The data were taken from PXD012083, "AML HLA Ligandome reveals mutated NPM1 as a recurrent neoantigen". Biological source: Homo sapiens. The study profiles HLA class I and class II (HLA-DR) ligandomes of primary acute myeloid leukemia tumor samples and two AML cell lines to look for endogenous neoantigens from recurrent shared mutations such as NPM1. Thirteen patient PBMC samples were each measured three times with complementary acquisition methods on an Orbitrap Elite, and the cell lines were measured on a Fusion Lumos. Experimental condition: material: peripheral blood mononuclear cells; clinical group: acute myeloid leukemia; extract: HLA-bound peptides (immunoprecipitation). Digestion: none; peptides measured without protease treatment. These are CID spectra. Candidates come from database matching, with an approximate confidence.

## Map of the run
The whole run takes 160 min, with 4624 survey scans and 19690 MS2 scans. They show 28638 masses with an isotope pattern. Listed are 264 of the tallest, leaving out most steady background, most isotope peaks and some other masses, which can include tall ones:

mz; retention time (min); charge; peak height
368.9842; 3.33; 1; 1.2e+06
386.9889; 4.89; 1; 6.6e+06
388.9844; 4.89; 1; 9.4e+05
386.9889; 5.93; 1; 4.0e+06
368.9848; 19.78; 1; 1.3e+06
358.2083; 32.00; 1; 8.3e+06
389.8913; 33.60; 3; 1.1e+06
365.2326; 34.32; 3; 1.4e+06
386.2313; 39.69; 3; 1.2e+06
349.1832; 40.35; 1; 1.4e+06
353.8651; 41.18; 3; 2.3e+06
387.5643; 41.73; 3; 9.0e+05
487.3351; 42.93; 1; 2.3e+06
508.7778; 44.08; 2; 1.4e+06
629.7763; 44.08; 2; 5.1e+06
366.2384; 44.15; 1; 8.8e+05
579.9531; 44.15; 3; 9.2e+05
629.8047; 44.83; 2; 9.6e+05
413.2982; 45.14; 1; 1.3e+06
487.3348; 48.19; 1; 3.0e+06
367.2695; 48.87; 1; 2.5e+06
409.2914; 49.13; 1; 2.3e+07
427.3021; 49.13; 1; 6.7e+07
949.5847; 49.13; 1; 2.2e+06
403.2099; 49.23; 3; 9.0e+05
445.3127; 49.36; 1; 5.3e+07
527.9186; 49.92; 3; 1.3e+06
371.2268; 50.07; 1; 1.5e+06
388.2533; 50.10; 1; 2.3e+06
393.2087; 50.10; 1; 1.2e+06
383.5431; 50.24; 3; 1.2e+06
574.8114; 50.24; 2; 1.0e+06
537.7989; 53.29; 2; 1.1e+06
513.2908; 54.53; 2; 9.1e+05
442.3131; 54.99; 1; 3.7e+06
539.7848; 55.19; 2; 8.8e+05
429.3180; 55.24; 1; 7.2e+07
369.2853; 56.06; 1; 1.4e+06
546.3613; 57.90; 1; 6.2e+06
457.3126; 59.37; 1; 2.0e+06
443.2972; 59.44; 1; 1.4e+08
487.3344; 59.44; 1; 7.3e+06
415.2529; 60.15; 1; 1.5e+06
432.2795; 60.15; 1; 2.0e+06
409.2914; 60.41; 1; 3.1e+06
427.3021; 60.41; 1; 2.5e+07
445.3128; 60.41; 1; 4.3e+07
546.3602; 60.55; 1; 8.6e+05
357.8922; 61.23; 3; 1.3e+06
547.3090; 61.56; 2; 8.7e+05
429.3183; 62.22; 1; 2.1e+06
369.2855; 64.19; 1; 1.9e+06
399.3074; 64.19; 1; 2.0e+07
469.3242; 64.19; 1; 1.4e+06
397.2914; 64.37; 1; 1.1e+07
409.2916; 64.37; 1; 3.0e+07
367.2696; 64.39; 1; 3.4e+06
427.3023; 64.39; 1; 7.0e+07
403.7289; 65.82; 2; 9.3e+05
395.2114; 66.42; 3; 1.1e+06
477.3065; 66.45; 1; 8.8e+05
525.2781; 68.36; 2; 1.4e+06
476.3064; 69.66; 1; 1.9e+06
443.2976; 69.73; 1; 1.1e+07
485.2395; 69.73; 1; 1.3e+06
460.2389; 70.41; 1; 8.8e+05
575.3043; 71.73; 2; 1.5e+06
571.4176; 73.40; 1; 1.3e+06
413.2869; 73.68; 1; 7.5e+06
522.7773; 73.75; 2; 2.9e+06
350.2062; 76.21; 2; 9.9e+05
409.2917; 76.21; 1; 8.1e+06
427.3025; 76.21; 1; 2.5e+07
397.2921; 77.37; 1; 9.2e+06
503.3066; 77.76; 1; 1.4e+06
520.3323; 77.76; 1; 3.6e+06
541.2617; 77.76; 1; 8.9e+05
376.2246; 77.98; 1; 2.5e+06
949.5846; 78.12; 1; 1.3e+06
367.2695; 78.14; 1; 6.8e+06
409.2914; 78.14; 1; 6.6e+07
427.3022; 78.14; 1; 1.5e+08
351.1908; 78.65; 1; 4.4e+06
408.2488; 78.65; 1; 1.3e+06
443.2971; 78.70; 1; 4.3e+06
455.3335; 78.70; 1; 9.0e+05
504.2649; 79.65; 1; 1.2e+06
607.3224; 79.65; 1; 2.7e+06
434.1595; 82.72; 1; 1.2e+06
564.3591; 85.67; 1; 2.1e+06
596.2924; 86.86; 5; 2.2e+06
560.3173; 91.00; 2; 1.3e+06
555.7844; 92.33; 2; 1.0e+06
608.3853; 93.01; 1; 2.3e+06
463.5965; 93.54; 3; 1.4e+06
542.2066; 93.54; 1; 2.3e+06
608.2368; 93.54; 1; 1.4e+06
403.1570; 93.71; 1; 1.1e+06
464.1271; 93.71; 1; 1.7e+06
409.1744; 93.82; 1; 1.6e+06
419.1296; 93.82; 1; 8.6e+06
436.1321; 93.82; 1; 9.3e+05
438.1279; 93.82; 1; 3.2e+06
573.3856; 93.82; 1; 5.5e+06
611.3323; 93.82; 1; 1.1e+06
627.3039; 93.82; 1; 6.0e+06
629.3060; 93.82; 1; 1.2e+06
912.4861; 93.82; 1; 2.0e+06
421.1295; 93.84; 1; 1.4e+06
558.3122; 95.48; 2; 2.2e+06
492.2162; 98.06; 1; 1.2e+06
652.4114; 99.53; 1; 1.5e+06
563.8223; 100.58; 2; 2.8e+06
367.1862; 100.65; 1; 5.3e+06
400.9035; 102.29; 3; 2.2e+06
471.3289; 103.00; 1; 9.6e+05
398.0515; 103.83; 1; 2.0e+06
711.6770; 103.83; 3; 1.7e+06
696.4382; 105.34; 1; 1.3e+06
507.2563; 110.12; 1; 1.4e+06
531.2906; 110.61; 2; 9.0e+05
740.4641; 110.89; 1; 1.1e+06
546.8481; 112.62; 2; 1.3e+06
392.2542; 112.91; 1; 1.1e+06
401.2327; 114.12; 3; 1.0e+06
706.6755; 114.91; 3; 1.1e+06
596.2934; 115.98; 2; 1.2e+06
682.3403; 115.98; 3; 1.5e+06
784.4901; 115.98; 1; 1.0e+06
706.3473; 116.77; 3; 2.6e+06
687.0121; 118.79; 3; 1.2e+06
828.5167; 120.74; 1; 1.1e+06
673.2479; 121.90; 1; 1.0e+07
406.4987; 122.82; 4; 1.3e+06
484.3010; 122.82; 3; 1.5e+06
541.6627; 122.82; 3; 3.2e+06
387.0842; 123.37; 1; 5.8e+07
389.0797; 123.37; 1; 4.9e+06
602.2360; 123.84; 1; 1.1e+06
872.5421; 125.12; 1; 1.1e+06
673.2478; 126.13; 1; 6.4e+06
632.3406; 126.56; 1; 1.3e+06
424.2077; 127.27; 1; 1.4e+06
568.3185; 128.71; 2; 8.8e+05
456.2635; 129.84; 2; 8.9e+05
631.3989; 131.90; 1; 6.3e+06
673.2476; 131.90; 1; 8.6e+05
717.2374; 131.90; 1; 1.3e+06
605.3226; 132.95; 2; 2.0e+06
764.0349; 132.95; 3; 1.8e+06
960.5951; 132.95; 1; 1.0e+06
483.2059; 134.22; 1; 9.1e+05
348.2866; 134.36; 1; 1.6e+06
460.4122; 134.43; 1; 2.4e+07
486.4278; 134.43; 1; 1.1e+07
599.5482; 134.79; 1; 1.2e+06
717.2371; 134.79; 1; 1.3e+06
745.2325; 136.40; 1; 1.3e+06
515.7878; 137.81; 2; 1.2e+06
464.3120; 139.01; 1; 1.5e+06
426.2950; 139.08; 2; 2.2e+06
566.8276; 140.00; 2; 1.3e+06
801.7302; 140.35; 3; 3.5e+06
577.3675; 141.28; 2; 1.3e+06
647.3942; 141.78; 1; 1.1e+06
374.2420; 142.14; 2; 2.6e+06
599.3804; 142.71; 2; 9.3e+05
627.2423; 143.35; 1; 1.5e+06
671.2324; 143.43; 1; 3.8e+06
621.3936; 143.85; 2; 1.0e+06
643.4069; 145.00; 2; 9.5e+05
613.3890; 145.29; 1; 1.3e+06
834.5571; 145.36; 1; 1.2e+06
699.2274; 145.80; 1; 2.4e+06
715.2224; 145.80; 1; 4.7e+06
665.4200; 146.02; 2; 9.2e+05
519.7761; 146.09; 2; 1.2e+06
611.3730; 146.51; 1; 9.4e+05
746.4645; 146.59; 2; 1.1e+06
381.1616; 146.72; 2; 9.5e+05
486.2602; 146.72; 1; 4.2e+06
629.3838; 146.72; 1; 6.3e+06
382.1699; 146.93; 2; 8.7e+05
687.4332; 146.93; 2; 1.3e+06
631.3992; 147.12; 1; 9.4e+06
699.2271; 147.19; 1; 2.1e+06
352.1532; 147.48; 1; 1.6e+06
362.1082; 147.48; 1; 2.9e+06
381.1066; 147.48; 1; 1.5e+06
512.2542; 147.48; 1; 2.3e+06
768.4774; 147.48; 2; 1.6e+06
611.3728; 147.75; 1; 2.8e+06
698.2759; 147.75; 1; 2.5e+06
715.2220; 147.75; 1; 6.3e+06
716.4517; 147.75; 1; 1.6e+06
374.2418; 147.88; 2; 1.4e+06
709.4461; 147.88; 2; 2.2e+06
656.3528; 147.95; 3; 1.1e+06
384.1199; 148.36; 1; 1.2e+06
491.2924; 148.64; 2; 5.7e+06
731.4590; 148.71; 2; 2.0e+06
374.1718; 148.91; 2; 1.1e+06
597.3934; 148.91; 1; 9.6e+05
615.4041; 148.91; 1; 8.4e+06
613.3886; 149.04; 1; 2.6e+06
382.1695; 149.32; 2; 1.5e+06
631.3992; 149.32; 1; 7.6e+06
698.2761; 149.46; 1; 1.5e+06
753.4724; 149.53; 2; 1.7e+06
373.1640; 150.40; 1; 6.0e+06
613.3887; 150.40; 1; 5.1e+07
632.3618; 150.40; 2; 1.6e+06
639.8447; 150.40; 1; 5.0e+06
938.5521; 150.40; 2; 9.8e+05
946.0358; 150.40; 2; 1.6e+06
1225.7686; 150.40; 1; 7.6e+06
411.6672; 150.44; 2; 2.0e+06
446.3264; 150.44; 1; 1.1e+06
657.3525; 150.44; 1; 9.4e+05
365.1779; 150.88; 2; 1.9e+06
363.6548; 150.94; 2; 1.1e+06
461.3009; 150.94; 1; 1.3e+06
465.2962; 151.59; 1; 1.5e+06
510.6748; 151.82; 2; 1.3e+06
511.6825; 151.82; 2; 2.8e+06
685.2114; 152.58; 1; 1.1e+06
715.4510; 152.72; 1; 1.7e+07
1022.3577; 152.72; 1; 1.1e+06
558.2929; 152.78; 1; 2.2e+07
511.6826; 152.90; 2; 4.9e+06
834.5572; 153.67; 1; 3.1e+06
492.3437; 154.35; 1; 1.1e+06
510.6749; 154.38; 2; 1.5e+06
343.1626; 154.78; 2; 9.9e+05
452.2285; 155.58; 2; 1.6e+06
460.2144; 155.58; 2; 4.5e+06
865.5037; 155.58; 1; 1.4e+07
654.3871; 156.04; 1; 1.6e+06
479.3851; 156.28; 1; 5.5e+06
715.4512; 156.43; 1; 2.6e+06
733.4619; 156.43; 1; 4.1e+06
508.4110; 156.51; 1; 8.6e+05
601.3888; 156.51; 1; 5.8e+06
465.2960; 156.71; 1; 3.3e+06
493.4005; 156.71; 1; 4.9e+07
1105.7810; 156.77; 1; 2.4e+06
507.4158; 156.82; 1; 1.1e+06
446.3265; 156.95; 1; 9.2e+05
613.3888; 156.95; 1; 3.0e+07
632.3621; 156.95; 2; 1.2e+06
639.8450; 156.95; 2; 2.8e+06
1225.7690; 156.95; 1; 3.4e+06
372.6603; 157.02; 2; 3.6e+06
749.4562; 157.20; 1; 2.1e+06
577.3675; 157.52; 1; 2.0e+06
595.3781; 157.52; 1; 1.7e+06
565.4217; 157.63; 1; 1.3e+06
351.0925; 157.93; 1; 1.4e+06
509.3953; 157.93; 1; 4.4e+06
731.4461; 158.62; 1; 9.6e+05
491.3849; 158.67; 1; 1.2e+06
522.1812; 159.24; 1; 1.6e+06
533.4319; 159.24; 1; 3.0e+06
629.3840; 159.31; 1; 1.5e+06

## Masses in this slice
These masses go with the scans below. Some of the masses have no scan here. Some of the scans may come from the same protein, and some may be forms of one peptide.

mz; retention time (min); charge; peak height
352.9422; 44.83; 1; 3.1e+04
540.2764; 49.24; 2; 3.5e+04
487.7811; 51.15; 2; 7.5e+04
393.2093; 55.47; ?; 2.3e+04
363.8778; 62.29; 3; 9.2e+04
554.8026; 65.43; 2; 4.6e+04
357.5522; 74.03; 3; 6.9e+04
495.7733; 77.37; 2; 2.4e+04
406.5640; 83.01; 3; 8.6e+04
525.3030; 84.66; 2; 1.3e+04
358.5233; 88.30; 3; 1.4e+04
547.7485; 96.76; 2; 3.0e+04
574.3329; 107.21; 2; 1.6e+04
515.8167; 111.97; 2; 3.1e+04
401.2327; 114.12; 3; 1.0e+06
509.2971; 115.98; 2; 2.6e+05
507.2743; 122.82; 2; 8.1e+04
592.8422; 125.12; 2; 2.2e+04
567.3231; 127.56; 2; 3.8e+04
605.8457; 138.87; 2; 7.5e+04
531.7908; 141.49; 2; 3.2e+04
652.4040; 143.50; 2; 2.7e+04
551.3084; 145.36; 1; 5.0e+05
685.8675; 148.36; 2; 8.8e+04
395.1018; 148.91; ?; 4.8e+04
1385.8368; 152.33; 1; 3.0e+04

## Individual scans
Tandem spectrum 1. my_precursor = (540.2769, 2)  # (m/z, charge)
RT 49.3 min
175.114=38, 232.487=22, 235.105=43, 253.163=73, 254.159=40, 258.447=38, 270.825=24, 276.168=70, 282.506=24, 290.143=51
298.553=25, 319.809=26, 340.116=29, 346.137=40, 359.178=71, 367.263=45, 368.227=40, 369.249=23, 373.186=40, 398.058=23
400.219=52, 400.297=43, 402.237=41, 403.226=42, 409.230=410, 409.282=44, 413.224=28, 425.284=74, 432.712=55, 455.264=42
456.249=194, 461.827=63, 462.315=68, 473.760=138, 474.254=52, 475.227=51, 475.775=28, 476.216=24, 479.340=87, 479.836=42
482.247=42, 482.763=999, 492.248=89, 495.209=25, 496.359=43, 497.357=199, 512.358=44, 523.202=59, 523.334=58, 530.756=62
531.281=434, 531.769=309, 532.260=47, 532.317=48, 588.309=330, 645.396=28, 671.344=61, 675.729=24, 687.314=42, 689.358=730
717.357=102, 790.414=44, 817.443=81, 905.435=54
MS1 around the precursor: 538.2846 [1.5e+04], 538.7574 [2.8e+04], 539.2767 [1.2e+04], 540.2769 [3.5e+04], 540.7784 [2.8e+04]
Interpretation: DFKTGQIDR
Reliability: 99%
Not ruled out: none close
From: Intraflagellar transport protein 140 homolog (IFT140, Q96RY7)
Ions assigned: 235.105 (a2), 276.168 (internal FK), 290.143 (y2), 373.186 (b3-H2O), 400.219 (y7-H2O++), 403.226 (y3), 409.230 (y7++), 473.760 (y8-H2O++), 474.254 (y8-NH3++), 475.227 (b4-NH3), 482.763 (y8++), 492.248 (b4), 531.281 (y4), 531.769 (prec-NH3++), 588.309 (y5), 671.344 (y6-H2O), 689.358 (y6), 790.414 (b7), 817.443 (y7), 905.435 (b8)

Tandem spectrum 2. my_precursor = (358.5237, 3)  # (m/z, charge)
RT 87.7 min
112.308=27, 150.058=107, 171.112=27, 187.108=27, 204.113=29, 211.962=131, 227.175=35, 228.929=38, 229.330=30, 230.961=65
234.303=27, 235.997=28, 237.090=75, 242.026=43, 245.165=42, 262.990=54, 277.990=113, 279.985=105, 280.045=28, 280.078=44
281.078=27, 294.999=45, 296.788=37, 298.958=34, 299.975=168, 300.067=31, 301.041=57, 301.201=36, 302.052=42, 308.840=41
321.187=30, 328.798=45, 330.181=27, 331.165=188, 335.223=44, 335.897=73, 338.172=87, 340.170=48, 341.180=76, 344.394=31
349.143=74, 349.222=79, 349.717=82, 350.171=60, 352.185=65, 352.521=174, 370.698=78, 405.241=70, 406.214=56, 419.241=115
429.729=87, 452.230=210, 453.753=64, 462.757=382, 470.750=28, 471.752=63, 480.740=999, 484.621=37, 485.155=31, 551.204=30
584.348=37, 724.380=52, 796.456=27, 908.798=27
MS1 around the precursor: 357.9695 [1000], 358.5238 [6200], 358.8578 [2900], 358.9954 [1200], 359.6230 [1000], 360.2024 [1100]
Interpretation: LGYPRHISM
Reliability: 99%
Not ruled out: none close
From: Clusterin-associated protein 1 (CLUAP1, Q96AJ1)
Ions assigned: 150.058 (y1), 171.112 (b2), 237.090 (y2), 350.171 (y3), 352.521 (prec-H2O+++), 370.698 (y6++), 419.241 (b7++), 452.230 (y7++), 453.753 (b8-H2O++), 462.757 (b8++), 480.740 (y8++), 724.380 (b6)

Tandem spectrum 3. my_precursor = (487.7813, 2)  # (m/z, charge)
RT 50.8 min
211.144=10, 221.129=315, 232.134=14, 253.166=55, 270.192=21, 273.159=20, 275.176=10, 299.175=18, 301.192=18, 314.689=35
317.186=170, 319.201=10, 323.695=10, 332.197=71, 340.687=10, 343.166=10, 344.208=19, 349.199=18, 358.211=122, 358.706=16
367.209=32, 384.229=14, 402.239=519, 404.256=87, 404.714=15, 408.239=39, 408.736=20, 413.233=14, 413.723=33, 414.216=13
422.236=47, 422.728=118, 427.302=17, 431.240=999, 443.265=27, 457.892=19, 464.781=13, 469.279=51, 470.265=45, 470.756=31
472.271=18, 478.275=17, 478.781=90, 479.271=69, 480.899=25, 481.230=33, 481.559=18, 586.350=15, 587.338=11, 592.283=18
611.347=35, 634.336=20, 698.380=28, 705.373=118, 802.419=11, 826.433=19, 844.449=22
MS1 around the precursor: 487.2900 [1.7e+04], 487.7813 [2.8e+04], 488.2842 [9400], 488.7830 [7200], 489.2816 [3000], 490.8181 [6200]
Interpretation: IRAMRSQL
Reliability: 90%
Not ruled out: none close
Ions assigned: 253.166 (b2-NH3), 270.192 (b2), 314.689 (b5++), 349.199 (b6-H2O++), 413.233 (b7-H2O++), 413.723 (b7-NH3++), 422.236 (b7++), 422.728 (y7-NH3++), 431.240 (y7++), 472.271 (b4), 478.781 (prec-H2O++), 479.271 (prec-NH3++), 611.347 (b5-NH3), 634.336 (y5), 698.380 (b6-NH3), 705.373 (y6), 826.433 (b7-NH3), 844.449 (y7-NH3)

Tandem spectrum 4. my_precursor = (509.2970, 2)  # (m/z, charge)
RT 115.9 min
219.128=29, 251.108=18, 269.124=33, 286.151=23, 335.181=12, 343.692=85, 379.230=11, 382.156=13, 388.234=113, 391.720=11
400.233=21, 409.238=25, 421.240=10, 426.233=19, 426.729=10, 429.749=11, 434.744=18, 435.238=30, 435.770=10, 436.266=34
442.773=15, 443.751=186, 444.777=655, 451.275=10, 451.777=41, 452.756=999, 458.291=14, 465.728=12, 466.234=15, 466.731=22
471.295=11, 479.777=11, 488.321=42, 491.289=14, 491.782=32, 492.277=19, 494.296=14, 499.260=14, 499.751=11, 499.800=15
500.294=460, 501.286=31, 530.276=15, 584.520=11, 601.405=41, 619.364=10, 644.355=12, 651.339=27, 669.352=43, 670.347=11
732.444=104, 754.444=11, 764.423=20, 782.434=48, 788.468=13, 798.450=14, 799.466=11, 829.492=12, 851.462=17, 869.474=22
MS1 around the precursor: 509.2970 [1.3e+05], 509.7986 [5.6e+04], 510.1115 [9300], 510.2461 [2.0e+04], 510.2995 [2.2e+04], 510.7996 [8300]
Interpretation: ERMLRLSL
Reliability: 99%
Not ruled out: none close
From: Endoplasmin (HSP90B1, P14625)
Ions assigned: 269.124 (b2-NH3), 286.151 (b2), 335.181 (b5-NH3++), 343.692 (b5++), 391.720 (b6-NH3++), 400.233 (b6++), 434.744 (b7-H2O++), 435.238 (b7-NH3++), 435.770 (y7-H2O++), 436.266 (y7-NH3++), 443.751 (b7++), 444.777 (y7++), 471.295 (y4-NH3), 488.321 (y4), 500.294 (prec-H2O++), 530.276 (b4), 601.405 (y5), 669.352 (b5-NH3), 732.444 (y6), 782.434 (b6-NH3), 799.466 (b6), 869.474 (b7-NH3)

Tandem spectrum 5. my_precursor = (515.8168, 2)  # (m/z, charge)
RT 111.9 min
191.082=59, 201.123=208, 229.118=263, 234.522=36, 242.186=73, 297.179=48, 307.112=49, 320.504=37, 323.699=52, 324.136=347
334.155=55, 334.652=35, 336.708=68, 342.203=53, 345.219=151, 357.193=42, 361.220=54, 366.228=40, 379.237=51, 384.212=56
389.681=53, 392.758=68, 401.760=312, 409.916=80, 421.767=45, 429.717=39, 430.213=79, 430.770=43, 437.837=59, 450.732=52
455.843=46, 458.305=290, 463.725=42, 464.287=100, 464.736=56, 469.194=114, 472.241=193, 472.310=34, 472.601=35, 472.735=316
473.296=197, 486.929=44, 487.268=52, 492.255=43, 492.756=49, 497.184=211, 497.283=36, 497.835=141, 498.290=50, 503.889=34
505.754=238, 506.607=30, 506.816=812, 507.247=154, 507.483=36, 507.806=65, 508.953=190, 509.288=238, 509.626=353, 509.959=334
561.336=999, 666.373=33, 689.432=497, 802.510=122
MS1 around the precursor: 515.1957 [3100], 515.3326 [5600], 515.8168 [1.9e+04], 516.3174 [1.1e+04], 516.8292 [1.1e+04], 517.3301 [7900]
Interpretation: DLLKSIVSR
Reliability: 95%
Not ruled out: none close
From: Intron Large complex component GCFC2 (GCFC2, P16383)
Ions assigned: 201.123 (a2), 229.118 (b2), 242.186 (internal LK), 336.708 (y6-NH3++), 342.203 (b3), 345.219 (y6++), 361.220 (y3), 392.758 (y7-H2O++), 401.760 (y7++), 458.305 (y8++), 506.816 (prec-H2O++), 561.336 (y5), 689.432 (y6), 802.510 (y7)

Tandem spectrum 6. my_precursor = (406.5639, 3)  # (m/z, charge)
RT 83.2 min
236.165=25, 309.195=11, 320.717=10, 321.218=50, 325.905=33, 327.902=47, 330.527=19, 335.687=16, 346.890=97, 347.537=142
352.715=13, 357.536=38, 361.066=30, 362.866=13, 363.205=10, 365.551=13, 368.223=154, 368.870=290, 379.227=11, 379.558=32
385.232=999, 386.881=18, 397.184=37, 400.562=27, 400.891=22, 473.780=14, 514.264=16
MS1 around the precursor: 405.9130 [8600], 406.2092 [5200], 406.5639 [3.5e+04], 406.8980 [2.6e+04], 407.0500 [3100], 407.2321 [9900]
Interpretation: DRIERM(ox)LRL
Reliability: 90%
Not ruled out: none close
From: Endoplasmin (HSP90B1, P14625)
Ions assigned: 320.717 (y5-CH4SO++), 335.687 (b5++), 352.715 (y5++), 368.223 (y8+++), 385.232 (prec-CH4SO+++), 400.562 (prec-H2O+++), 400.891 (prec-NH3+++), 473.780 (y7++), 514.264 (b4)

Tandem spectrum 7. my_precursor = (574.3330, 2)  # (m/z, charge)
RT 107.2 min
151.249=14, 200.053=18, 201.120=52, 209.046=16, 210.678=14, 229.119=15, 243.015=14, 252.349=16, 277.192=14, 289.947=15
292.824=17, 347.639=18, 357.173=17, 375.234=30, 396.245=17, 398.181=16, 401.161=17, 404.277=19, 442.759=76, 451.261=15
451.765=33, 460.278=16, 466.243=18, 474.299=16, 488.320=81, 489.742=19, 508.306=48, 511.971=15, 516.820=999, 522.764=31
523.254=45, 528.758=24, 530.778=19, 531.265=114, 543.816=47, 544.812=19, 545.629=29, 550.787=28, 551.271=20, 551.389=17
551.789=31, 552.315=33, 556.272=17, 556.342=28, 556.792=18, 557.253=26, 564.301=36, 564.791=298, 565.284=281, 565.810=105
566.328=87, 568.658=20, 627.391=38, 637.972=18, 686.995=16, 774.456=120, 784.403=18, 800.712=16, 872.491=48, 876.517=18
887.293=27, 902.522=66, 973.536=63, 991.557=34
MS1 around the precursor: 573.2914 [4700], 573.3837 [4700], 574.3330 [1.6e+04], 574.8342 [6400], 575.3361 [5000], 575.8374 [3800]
Interpretation: DIQFRLVTR
Reliability: 99%
Not ruled out: none close
From: Trifunctional enzyme subunit alpha, mitochondrial (HADHA, P40939)
Ions assigned: 201.120 (a2), 229.119 (b2), 357.173 (b3), 375.234 (y3), 396.245 (y6++), 451.765 (y7-NH3++), 460.278 (y7++), 488.320 (y4), 508.306 (y8-NH3++), 516.820 (y8++), 565.810 (prec-NH3++), 627.391 (y5-NH3), 774.456 (y6-NH3), 872.491 (b7), 902.522 (y7-NH3), 973.536 (b8)

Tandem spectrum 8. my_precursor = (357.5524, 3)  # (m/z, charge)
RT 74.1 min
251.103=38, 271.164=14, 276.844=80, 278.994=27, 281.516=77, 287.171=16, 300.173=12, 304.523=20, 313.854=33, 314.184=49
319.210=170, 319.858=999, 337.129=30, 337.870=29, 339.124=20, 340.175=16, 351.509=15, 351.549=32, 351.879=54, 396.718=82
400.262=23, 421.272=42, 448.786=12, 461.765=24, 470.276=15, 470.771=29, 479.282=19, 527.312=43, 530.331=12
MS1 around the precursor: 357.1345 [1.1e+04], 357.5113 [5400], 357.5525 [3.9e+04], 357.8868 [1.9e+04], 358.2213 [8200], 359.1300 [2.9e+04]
Interpretation: DRLRIREL
Reliability: 80%
Not ruled out: QRQKLREI (10%)
More than one sequence is compatible with the scan.
From: Coiled-coil domain-containing protein 77 (CCDC77, Q9BR77), if the peptide is right
Ions assigned under the best match: 271.164 (b4++), 319.210 (y7+++), 351.549 (prec-H2O+++), 351.879 (prec-NH3+++), 400.262 (y6++), 461.765 (b7-NH3++), 470.276 (b7++), 530.331 (y4)

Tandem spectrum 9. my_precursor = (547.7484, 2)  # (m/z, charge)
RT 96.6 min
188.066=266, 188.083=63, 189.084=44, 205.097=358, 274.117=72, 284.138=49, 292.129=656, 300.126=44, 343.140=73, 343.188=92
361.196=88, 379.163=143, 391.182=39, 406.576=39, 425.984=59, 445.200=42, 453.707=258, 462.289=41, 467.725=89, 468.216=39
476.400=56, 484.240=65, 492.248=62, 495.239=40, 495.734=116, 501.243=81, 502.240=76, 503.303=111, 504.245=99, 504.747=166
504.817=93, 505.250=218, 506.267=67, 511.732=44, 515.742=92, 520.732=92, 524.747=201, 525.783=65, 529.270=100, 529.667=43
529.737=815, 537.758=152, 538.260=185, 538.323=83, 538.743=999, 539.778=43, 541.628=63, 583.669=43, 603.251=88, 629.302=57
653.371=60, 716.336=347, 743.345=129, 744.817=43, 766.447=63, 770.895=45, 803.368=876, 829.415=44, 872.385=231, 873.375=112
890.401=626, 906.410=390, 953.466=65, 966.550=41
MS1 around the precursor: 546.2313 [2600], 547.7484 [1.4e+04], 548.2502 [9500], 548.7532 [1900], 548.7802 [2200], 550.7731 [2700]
Interpretation: STYNHLSSW
Reliability: 99%
Not ruled out: none close
From: Ras-related protein Rab-14 (RAB14, P61106)
Ions assigned: 189.084 (b2), 205.097 (y1), 274.117 (y2-H2O), 292.129 (y2), 379.163 (y3), 445.200 (y7-NH3++), 453.707 (y7++), 492.248 (y4), 538.743 (prec-H2O++), 603.251 (b5), 629.302 (y5), 716.336 (b6), 743.345 (y6), 803.368 (b7), 872.385 (b8-H2O), 873.375 (b8-NH3), 890.401 (b8), 906.410 (y7)

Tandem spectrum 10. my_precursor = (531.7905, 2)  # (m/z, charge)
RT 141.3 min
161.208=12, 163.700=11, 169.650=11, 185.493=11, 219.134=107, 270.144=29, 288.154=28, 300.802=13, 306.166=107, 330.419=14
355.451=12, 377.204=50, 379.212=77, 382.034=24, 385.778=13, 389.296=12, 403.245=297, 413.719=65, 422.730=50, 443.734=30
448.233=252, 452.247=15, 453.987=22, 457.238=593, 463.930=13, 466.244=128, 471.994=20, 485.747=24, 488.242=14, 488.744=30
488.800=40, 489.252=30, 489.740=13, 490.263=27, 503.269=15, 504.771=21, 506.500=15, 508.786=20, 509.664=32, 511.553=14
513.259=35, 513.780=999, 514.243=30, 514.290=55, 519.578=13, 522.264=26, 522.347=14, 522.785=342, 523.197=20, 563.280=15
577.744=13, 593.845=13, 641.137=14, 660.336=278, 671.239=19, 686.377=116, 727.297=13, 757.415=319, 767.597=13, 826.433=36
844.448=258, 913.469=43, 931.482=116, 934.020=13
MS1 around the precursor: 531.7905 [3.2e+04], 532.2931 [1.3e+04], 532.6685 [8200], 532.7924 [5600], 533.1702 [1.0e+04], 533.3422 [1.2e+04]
Interpretation: RVFPWASSL
Reliability: 99%
Not ruled out: none close
From: Ras-responsive element-binding protein 1 (RREB1, Q92766)
Ions assigned: 219.134 (y2), 288.154 (y3-H2O), 306.166 (y3), 377.204 (y4), 379.212 (b6++), 403.245 (b3), 413.719 (b7-H2O++), 422.730 (b7++), 457.238 (b8-H2O++), 466.244 (b8++), 522.785 (prec-H2O++), 563.280 (y5), 660.336 (y6), 686.377 (b5), 757.415 (b6), 826.433 (b7-H2O), 844.448 (b7), 913.469 (b8-H2O), 931.482 (b8)

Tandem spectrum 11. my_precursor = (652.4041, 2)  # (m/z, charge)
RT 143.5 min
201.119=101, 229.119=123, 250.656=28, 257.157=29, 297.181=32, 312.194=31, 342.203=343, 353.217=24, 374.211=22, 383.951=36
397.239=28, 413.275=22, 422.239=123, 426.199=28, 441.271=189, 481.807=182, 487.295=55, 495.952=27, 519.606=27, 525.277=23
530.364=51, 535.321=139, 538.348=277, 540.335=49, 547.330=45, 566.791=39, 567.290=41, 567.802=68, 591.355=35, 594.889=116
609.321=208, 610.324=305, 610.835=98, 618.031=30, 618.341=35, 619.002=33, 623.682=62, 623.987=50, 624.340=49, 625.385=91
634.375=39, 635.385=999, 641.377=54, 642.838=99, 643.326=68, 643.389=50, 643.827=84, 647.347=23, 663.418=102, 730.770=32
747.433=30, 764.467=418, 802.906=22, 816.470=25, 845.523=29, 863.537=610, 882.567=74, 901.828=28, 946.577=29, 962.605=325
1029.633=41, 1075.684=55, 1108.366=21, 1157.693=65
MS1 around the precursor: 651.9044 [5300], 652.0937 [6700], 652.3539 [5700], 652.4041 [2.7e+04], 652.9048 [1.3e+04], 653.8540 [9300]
Interpretation: DLLVVTKIFQK
Reliability: 99%
Not ruled out: none close
From: IQ motif and SEC7 domain-containing protein 1 (IQSEC1, Q6DN90) (or a close relative)
Ions assigned: 229.119 (b2), 342.203 (b3), 413.275 (a4), 422.239 (y3), 441.271 (b4), 481.807 (y8++), 535.321 (y4), 538.348 (y9++), 540.335 (b5), 594.889 (y10++), 663.418 (y5), 747.433 (y6-NH3), 764.467 (y6), 845.523 (y7-H2O), 863.537 (y7), 882.567 (b8), 962.605 (y8), 1029.633 (b9), 1075.684 (y9), 1157.693 (b10)

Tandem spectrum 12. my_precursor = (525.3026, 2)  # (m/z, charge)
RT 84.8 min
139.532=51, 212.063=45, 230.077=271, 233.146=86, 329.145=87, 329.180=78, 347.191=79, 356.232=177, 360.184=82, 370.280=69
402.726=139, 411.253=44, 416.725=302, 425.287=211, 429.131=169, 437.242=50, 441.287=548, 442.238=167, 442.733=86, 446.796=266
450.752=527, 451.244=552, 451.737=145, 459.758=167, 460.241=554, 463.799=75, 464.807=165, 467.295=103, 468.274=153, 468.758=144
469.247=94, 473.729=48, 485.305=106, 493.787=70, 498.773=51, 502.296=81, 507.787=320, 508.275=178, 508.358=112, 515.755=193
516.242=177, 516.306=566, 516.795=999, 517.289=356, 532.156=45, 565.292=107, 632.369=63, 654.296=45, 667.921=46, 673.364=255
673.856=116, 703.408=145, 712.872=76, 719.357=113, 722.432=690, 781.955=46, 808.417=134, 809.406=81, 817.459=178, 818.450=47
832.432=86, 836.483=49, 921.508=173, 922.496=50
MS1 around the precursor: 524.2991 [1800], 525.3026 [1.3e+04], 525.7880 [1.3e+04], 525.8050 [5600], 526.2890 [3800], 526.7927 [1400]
Interpretation: KIKDFANTI
Reliability: 99%
Not ruled out: none close
From: Phosphatidate cytidylyltransferase 1 (CDS1, Q92903) (or a close relative)
Ions assigned: 233.146 (y2), 329.180 (y3-H2O), 347.191 (y3), 370.280 (b3), 450.752 (b8-H2O++), 451.244 (b8-NH3++), 459.758 (b8++), 467.295 (b4-H2O), 468.274 (b4-NH3), 485.305 (b4), 516.306 (prec-H2O++), 516.795 (prec-NH3++), 565.292 (y5), 632.369 (b5), 703.408 (b6), 808.417 (y7), 817.459 (b7), 921.508 (y8)

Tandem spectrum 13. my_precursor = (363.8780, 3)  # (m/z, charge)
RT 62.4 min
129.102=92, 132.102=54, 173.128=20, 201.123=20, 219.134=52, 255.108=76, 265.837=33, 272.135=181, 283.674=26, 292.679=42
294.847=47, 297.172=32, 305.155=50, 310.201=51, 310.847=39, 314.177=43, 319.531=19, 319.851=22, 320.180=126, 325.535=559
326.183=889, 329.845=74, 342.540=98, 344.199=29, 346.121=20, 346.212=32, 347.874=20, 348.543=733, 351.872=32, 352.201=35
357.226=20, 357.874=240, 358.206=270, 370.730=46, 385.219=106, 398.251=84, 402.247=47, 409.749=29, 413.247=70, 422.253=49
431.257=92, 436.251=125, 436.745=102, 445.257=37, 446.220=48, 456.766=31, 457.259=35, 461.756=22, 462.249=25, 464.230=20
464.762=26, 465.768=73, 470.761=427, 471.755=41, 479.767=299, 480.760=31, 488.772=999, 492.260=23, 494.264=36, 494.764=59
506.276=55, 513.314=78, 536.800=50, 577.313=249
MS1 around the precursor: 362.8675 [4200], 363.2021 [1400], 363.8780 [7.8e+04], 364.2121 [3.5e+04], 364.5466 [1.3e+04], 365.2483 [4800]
Interpretation: DRIKARMSL
Reliability: 99%
Not ruled out: none close
From: Transcription elongation factor SPT5 (SUPT5H, O00267)
Ions assigned: 132.102 (y1), 201.123 (y2-H2O), 219.134 (y2), 255.108 (b2-NH3), 272.135 (b2), 283.674 (b5-H2O++), 292.679 (b5++), 325.535 (y8+++), 344.199 (y6-H2O++), 357.226 (a3), 357.874 (prec-H2O+++), 358.206 (prec-NH3+++), 370.730 (b6++), 385.219 (b3), 409.749 (y7++), 436.251 (b7++), 446.220 (internal ARMS), 470.761 (b8-H2O++), 479.767 (b8++), 506.276 (y4), 513.314 (b4), 577.313 (y5)

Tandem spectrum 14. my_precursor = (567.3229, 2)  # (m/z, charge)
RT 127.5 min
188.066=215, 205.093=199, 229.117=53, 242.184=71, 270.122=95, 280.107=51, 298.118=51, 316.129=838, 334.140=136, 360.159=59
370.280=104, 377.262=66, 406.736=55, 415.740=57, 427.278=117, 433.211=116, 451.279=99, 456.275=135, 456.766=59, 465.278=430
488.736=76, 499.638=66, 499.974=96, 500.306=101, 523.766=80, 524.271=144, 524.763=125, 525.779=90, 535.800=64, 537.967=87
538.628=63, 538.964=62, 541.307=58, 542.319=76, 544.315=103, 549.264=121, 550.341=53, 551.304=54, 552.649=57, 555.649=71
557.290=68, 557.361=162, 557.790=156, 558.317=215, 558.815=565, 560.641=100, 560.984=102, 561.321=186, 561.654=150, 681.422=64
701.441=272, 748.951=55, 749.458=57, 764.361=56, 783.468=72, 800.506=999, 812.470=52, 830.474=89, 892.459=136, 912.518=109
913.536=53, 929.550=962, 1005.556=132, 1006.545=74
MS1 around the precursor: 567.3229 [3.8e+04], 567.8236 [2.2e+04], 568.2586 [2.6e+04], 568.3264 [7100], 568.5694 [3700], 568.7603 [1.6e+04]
Interpretation: KLKSLMVEW
Reliability: 90%
Not ruled out: KLKALM(ox)VEW (10%)
More than one sequence is compatible with the scan.
From: Signal transducing adapter molecule 2 (STAM2, O75886)
Ions assigned under the best match: 205.093 (y1), 229.117 (internal VE), 242.184 (b2), 316.129 (y2-H2O), 334.140 (y2), 360.159 (internal MVE), 370.280 (b3), 433.211 (y3), 456.275 (b8-H2O++), 456.766 (b8-NH3++), 465.278 (b8++), 558.317 (prec-H2O++), 558.815 (prec-NH3++), 701.441 (b6), 764.361 (y6), 783.468 (b7-NH3), 800.506 (b7), 892.459 (y7), 912.518 (b8-NH3), 929.550 (b8), 1005.556 (y8)

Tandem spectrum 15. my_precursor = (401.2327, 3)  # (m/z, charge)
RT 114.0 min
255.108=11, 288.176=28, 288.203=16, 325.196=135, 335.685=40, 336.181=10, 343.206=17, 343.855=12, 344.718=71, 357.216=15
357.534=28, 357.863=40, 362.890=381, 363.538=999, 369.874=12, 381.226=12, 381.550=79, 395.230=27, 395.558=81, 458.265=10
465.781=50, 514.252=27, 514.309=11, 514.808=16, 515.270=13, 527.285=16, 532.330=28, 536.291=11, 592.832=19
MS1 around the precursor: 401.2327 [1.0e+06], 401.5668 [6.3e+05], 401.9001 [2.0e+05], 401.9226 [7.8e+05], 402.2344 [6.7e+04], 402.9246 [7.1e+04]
Against scan 6, the neutral mass is about 15.99 Da lighter. The peaks in common include scan 6's b5++. Moved by the same mass, divided by the ion's charge: scan 6's y5++ to 344.718, y7++ to 465.781, y8+++ to 362.890.
Interpretation: DRIERMLRL
Reliability: 99%
Not ruled out: none close
From: Endoplasmin (HSP90B1, P14625)
Ions assigned: 255.108 (b2-NH3), 288.203 (y2), 335.685 (b5++), 344.718 (y5++), 362.890 (y8+++), 395.230 (prec-H2O+++), 395.558 (prec-NH3+++), 465.781 (y7++), 527.285 (b8-NH3++), 532.330 (y4)

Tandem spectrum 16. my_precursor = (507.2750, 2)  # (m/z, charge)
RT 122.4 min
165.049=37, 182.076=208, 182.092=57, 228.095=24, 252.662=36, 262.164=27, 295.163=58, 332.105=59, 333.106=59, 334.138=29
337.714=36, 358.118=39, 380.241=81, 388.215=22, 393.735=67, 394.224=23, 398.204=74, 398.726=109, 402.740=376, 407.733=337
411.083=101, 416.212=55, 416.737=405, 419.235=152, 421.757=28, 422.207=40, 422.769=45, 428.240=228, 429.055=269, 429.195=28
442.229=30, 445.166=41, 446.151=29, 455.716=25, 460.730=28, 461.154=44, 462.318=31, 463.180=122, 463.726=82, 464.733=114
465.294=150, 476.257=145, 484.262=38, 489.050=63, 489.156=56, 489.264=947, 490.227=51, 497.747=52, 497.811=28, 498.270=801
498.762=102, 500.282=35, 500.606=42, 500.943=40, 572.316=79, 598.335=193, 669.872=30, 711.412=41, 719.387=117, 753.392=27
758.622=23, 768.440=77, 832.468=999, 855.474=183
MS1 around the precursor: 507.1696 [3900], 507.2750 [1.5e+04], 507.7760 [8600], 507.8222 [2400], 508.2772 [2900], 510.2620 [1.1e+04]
Interpretation: GTSGIRFIY
Reliability: 99%
Not ruled out: none close
From: Heterogeneous nuclear ribonucleoprotein H2 (HNRNPH2, P55795)
Ions assigned: 228.095 (b3-H2O), 295.163 (y2), 398.204 (b5-H2O), 407.733 (b8-H2O++), 416.212 (b5), 416.737 (b8++), 419.235 (y7-H2O++), 428.240 (y7++), 442.229 (y3), 498.270 (prec-H2O++), 498.762 (prec-NH3++), 572.316 (b6), 598.335 (y4), 711.412 (y5), 719.387 (b7), 768.440 (y6), 832.468 (b8), 855.474 (y7)

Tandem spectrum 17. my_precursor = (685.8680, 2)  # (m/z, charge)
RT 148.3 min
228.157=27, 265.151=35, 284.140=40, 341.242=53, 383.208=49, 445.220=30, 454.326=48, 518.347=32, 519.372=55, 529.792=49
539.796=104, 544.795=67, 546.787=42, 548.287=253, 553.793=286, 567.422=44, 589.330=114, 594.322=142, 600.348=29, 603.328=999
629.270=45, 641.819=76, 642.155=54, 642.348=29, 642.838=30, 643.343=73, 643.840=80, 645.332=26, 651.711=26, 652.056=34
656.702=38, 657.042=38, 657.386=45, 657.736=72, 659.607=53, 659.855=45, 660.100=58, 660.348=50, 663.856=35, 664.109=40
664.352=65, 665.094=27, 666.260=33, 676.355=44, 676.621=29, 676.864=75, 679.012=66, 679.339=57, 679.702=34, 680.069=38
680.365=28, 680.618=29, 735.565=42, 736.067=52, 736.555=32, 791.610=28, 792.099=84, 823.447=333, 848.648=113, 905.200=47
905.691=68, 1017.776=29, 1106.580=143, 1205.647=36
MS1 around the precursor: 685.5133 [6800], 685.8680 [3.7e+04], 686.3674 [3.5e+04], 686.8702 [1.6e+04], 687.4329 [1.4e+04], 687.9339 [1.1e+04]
Interpretation: VIFHPTQPWVF
Reliability: 90%
Not ruled out: none close
From: Ribosome biogenesis protein BOP1 (BOP1, Q14137)
Ions assigned: 265.151 (y2), 284.140 (internal PW), 383.208 (internal PWV), 548.287 (y4), 553.793 (b9++), 594.322 (b10-H2O++), 603.328 (b10++), 676.864 (prec-H2O++), 823.447 (b7), 1106.580 (b9), 1205.647 (b10)

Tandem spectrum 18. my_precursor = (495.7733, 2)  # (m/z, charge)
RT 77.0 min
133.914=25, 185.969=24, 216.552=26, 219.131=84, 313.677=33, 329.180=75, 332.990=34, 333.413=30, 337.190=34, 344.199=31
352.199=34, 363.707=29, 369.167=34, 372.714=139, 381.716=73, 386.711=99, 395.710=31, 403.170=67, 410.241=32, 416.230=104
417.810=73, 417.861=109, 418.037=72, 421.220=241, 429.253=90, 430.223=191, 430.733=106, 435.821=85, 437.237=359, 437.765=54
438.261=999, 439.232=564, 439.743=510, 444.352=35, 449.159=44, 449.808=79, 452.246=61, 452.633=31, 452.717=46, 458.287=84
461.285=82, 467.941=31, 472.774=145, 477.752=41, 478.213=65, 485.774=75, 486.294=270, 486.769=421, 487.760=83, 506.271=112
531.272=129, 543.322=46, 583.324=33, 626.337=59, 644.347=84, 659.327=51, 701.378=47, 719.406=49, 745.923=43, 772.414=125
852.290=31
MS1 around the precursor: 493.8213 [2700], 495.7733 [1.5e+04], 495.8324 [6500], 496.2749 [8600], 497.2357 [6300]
Interpretation: DRMKIGASL
Reliability: 99%
Not ruled out: none close
From: ATPase family AAA domain-containing protein 2 (ATAD2, Q6PL18)
Ions assigned: 219.131 (y2), 313.677 (b5-H2O++), 329.180 (y4-H2O), 386.711 (b7++), 403.170 (b3), 421.220 (b8-H2O++), 429.253 (y8-H2O++), 430.223 (b8++), 438.261 (y8++), 486.769 (prec-H2O++), 531.272 (b4), 626.337 (b5-H2O), 644.347 (b5), 701.378 (b6), 719.406 (y7), 772.414 (b7)

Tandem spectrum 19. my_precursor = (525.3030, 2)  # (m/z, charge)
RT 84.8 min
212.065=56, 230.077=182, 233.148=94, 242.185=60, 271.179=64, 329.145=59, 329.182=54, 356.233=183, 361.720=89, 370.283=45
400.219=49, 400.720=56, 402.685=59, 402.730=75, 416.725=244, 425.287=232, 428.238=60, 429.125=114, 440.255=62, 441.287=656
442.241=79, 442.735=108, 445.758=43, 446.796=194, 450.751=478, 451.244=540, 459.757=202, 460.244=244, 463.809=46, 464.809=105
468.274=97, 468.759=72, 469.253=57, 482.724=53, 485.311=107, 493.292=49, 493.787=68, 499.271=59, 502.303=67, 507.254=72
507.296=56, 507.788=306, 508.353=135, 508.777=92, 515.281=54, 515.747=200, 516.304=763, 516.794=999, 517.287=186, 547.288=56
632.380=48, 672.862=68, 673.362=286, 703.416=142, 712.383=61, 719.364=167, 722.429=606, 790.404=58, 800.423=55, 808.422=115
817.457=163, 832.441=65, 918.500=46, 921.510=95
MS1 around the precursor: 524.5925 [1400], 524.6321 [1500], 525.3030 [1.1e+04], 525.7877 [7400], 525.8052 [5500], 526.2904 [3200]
The same precursor as scan 12 and at about the same time. Shared peaks include scan 12's b4, b5, b6, b7, b8++, y2, y7 and y8.
Interpretation: KIKDFANTI
Reliability: 99%
Not ruled out: none close
From: Phosphatidate cytidylyltransferase 1 (CDS1, Q92903) (or a close relative)
Ions assigned: 233.148 (y2), 242.185 (b2), 329.182 (y3-H2O), 370.283 (b3), 400.219 (y4-H2O), 400.720 (b7-NH3++), 450.751 (b8-H2O++), 451.244 (b8-NH3++), 459.757 (b8++), 468.274 (b4-NH3), 485.311 (b4), 516.304 (prec-H2O++), 516.794 (prec-NH3++), 547.288 (y5-H2O), 632.380 (b5), 703.416 (b6), 790.404 (y7-H2O), 800.423 (b7-NH3), 808.422 (y7), 817.457 (b7), 918.500 (b8), 921.510 (y8)
Likely interfering peptide: DNVPRHLSL [z=2] - 230.077 (b2), 329.145 (b3), 719.364 (b6), 722.429 (y6), 832.441 (b7)

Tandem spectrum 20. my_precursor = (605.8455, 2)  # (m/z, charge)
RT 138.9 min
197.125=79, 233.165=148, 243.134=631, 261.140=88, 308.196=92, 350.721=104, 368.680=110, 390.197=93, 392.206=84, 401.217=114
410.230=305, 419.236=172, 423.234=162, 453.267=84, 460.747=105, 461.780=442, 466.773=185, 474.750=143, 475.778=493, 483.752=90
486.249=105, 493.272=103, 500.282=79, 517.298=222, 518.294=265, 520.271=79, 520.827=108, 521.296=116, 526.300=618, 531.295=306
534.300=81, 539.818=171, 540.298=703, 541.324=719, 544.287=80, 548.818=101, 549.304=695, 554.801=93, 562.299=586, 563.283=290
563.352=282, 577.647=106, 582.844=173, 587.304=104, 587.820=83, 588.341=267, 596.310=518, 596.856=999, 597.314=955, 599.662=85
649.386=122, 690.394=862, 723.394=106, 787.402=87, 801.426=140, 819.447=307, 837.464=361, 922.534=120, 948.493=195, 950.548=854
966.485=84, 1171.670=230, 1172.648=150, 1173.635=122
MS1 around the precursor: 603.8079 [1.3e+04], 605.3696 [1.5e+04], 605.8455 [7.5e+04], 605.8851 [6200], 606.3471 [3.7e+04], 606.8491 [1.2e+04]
Interpretation: ERYLKFIEL
Reliability: 99%
Not ruled out: none close
From: rRNA N(6)-adenosine-methyltransferase ZCCHC4 (ZCCHC4, Q9H5U6)
Ions assigned: 243.134 (y2-H2O), 410.230 (b6-H2O++), 419.236 (b6++), 466.773 (b7-H2O++), 475.778 (b7++), 518.294 (internal KFIE), 521.296 (y4), 531.295 (b8-H2O++), 534.300 (a4), 540.298 (b8++), 541.324 (y8++), 544.287 (b4-H2O), 562.299 (b4), 649.386 (y5), 690.394 (b5), 819.447 (b6-H2O), 837.464 (b6), 950.548 (b7)

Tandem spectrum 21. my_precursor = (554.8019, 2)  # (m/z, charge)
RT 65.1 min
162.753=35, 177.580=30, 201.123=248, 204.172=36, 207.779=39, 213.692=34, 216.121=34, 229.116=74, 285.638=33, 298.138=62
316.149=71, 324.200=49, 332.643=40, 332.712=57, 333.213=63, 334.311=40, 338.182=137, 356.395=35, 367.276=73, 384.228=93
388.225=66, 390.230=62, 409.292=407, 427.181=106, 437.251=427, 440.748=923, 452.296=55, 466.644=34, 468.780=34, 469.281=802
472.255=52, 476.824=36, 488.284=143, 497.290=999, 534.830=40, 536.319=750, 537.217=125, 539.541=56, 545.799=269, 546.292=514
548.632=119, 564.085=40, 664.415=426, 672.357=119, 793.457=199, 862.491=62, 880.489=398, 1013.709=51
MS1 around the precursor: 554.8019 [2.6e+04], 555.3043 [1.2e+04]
Interpretation: DLSEKVVYR
Reliability: 99%
Not ruled out: none close
From: Putative neutrophil cytosol factor 1B (NCF1B, A6NI72) (or a close relative)
Ions assigned: 201.123 (a2), 229.116 (b2), 298.138 (b3-H2O), 316.149 (b3), 324.200 (y5-NH3++), 332.712 (y5++), 338.182 (y2), 388.225 (y6-H2O++), 427.181 (b4-H2O), 437.251 (y3), 440.748 (y7++), 488.284 (y8-H2O++), 497.290 (y8++), 536.319 (y4), 545.799 (prec-H2O++), 546.292 (prec-NH3++), 664.415 (y5), 672.357 (b6), 793.457 (y6), 880.489 (y7)

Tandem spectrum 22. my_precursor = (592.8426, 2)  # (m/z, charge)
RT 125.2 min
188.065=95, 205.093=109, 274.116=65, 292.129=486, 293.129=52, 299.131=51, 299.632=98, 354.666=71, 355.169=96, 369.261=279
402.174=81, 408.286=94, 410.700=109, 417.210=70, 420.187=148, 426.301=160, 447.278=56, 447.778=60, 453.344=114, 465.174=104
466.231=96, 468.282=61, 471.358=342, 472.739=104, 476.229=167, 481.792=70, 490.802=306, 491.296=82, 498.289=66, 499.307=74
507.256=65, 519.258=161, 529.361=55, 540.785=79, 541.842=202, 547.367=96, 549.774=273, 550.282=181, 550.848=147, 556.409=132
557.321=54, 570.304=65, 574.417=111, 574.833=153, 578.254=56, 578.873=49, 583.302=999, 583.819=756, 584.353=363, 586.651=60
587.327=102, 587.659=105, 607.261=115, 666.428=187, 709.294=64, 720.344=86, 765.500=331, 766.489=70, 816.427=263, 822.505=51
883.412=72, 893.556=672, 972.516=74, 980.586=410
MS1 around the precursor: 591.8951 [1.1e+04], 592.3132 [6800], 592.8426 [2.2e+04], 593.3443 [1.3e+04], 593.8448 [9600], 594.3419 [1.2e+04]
Interpretation: IVRPSIVGASW
Reliability: 99%
Not ruled out: none close
From: Fatty acyl-CoA reductase 1 (FAR1, Q8WVX9)
Ions assigned: 274.116 (y2-H2O), 292.129 (y2), 369.261 (b3), 402.174 (y4-H2O), 420.187 (y4), 447.278 (b9++), 447.778 (b9++ isotope), 481.792 (b10-H2O++), 490.802 (b10++), 519.258 (y5), 666.428 (b6), 765.500 (b7), 816.427 (y8), 822.505 (b8), 893.556 (b9), 972.516 (y9), 980.586 (b10)

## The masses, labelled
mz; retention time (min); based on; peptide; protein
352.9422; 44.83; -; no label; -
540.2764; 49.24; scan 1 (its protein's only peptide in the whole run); DFKTGQIDR; IFT140 (rests on one peptide)
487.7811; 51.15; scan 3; IRAMRSQL; -
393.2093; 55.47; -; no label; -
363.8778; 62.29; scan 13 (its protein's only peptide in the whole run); DRIKARMSL; SUPT5H (rests on one peptide)
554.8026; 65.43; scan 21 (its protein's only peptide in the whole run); DLSEKVVYR; NCF1B (or a close relative) (rests on one peptide)
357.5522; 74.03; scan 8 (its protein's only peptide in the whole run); DRLRIREL (uncertain); CCDC77, if the peptide is right (rests on one peptide)
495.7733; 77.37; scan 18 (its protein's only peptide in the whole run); DRMKIGASL; ATAD2 (rests on one peptide)
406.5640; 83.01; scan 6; DRIERM(ox)LRL; HSP90B1
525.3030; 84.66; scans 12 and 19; KIKDFANTI; CDS1 (or a close relative)
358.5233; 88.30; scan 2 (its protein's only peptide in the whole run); LGYPRHISM; CLUAP1 (rests on one peptide)
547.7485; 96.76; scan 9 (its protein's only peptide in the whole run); STYNHLSSW; RAB14 (rests on one peptide)
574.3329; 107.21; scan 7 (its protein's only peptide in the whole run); DIQFRLVTR; HADHA (rests on one peptide)
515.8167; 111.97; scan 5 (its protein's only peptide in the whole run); DLLKSIVSR; GCFC2 (rests on one peptide)
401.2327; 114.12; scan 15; DRIERMLRL; HSP90B1
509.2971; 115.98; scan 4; ERMLRLSL; HSP90B1
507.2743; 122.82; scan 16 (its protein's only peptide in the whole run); GTSGIRFIY; HNRNPH2 (rests on one peptide)
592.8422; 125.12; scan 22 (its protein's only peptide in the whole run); IVRPSIVGASW; FAR1 (rests on one peptide)
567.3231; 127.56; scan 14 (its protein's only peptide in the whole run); KLKSLMVEW; STAM2 (rests on one peptide)
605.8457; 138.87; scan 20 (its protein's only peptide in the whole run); ERYLKFIEL; ZCCHC4 (rests on one peptide)
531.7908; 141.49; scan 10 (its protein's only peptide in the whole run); RVFPWASSL; RREB1 (rests on one peptide)
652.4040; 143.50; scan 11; DLLVVTKIFQK; IQSEC1 (or a close relative)
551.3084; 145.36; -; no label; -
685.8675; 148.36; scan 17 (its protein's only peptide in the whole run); VIFHPTQPWVF; BOP1 (rests on one peptide)
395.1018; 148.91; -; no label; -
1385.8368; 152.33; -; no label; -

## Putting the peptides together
- Scans 4, 6 and 15: 2 peptides of Endoplasmin (HSP90B1, P14625). These scans cover residues 737-747 of its 803 residues.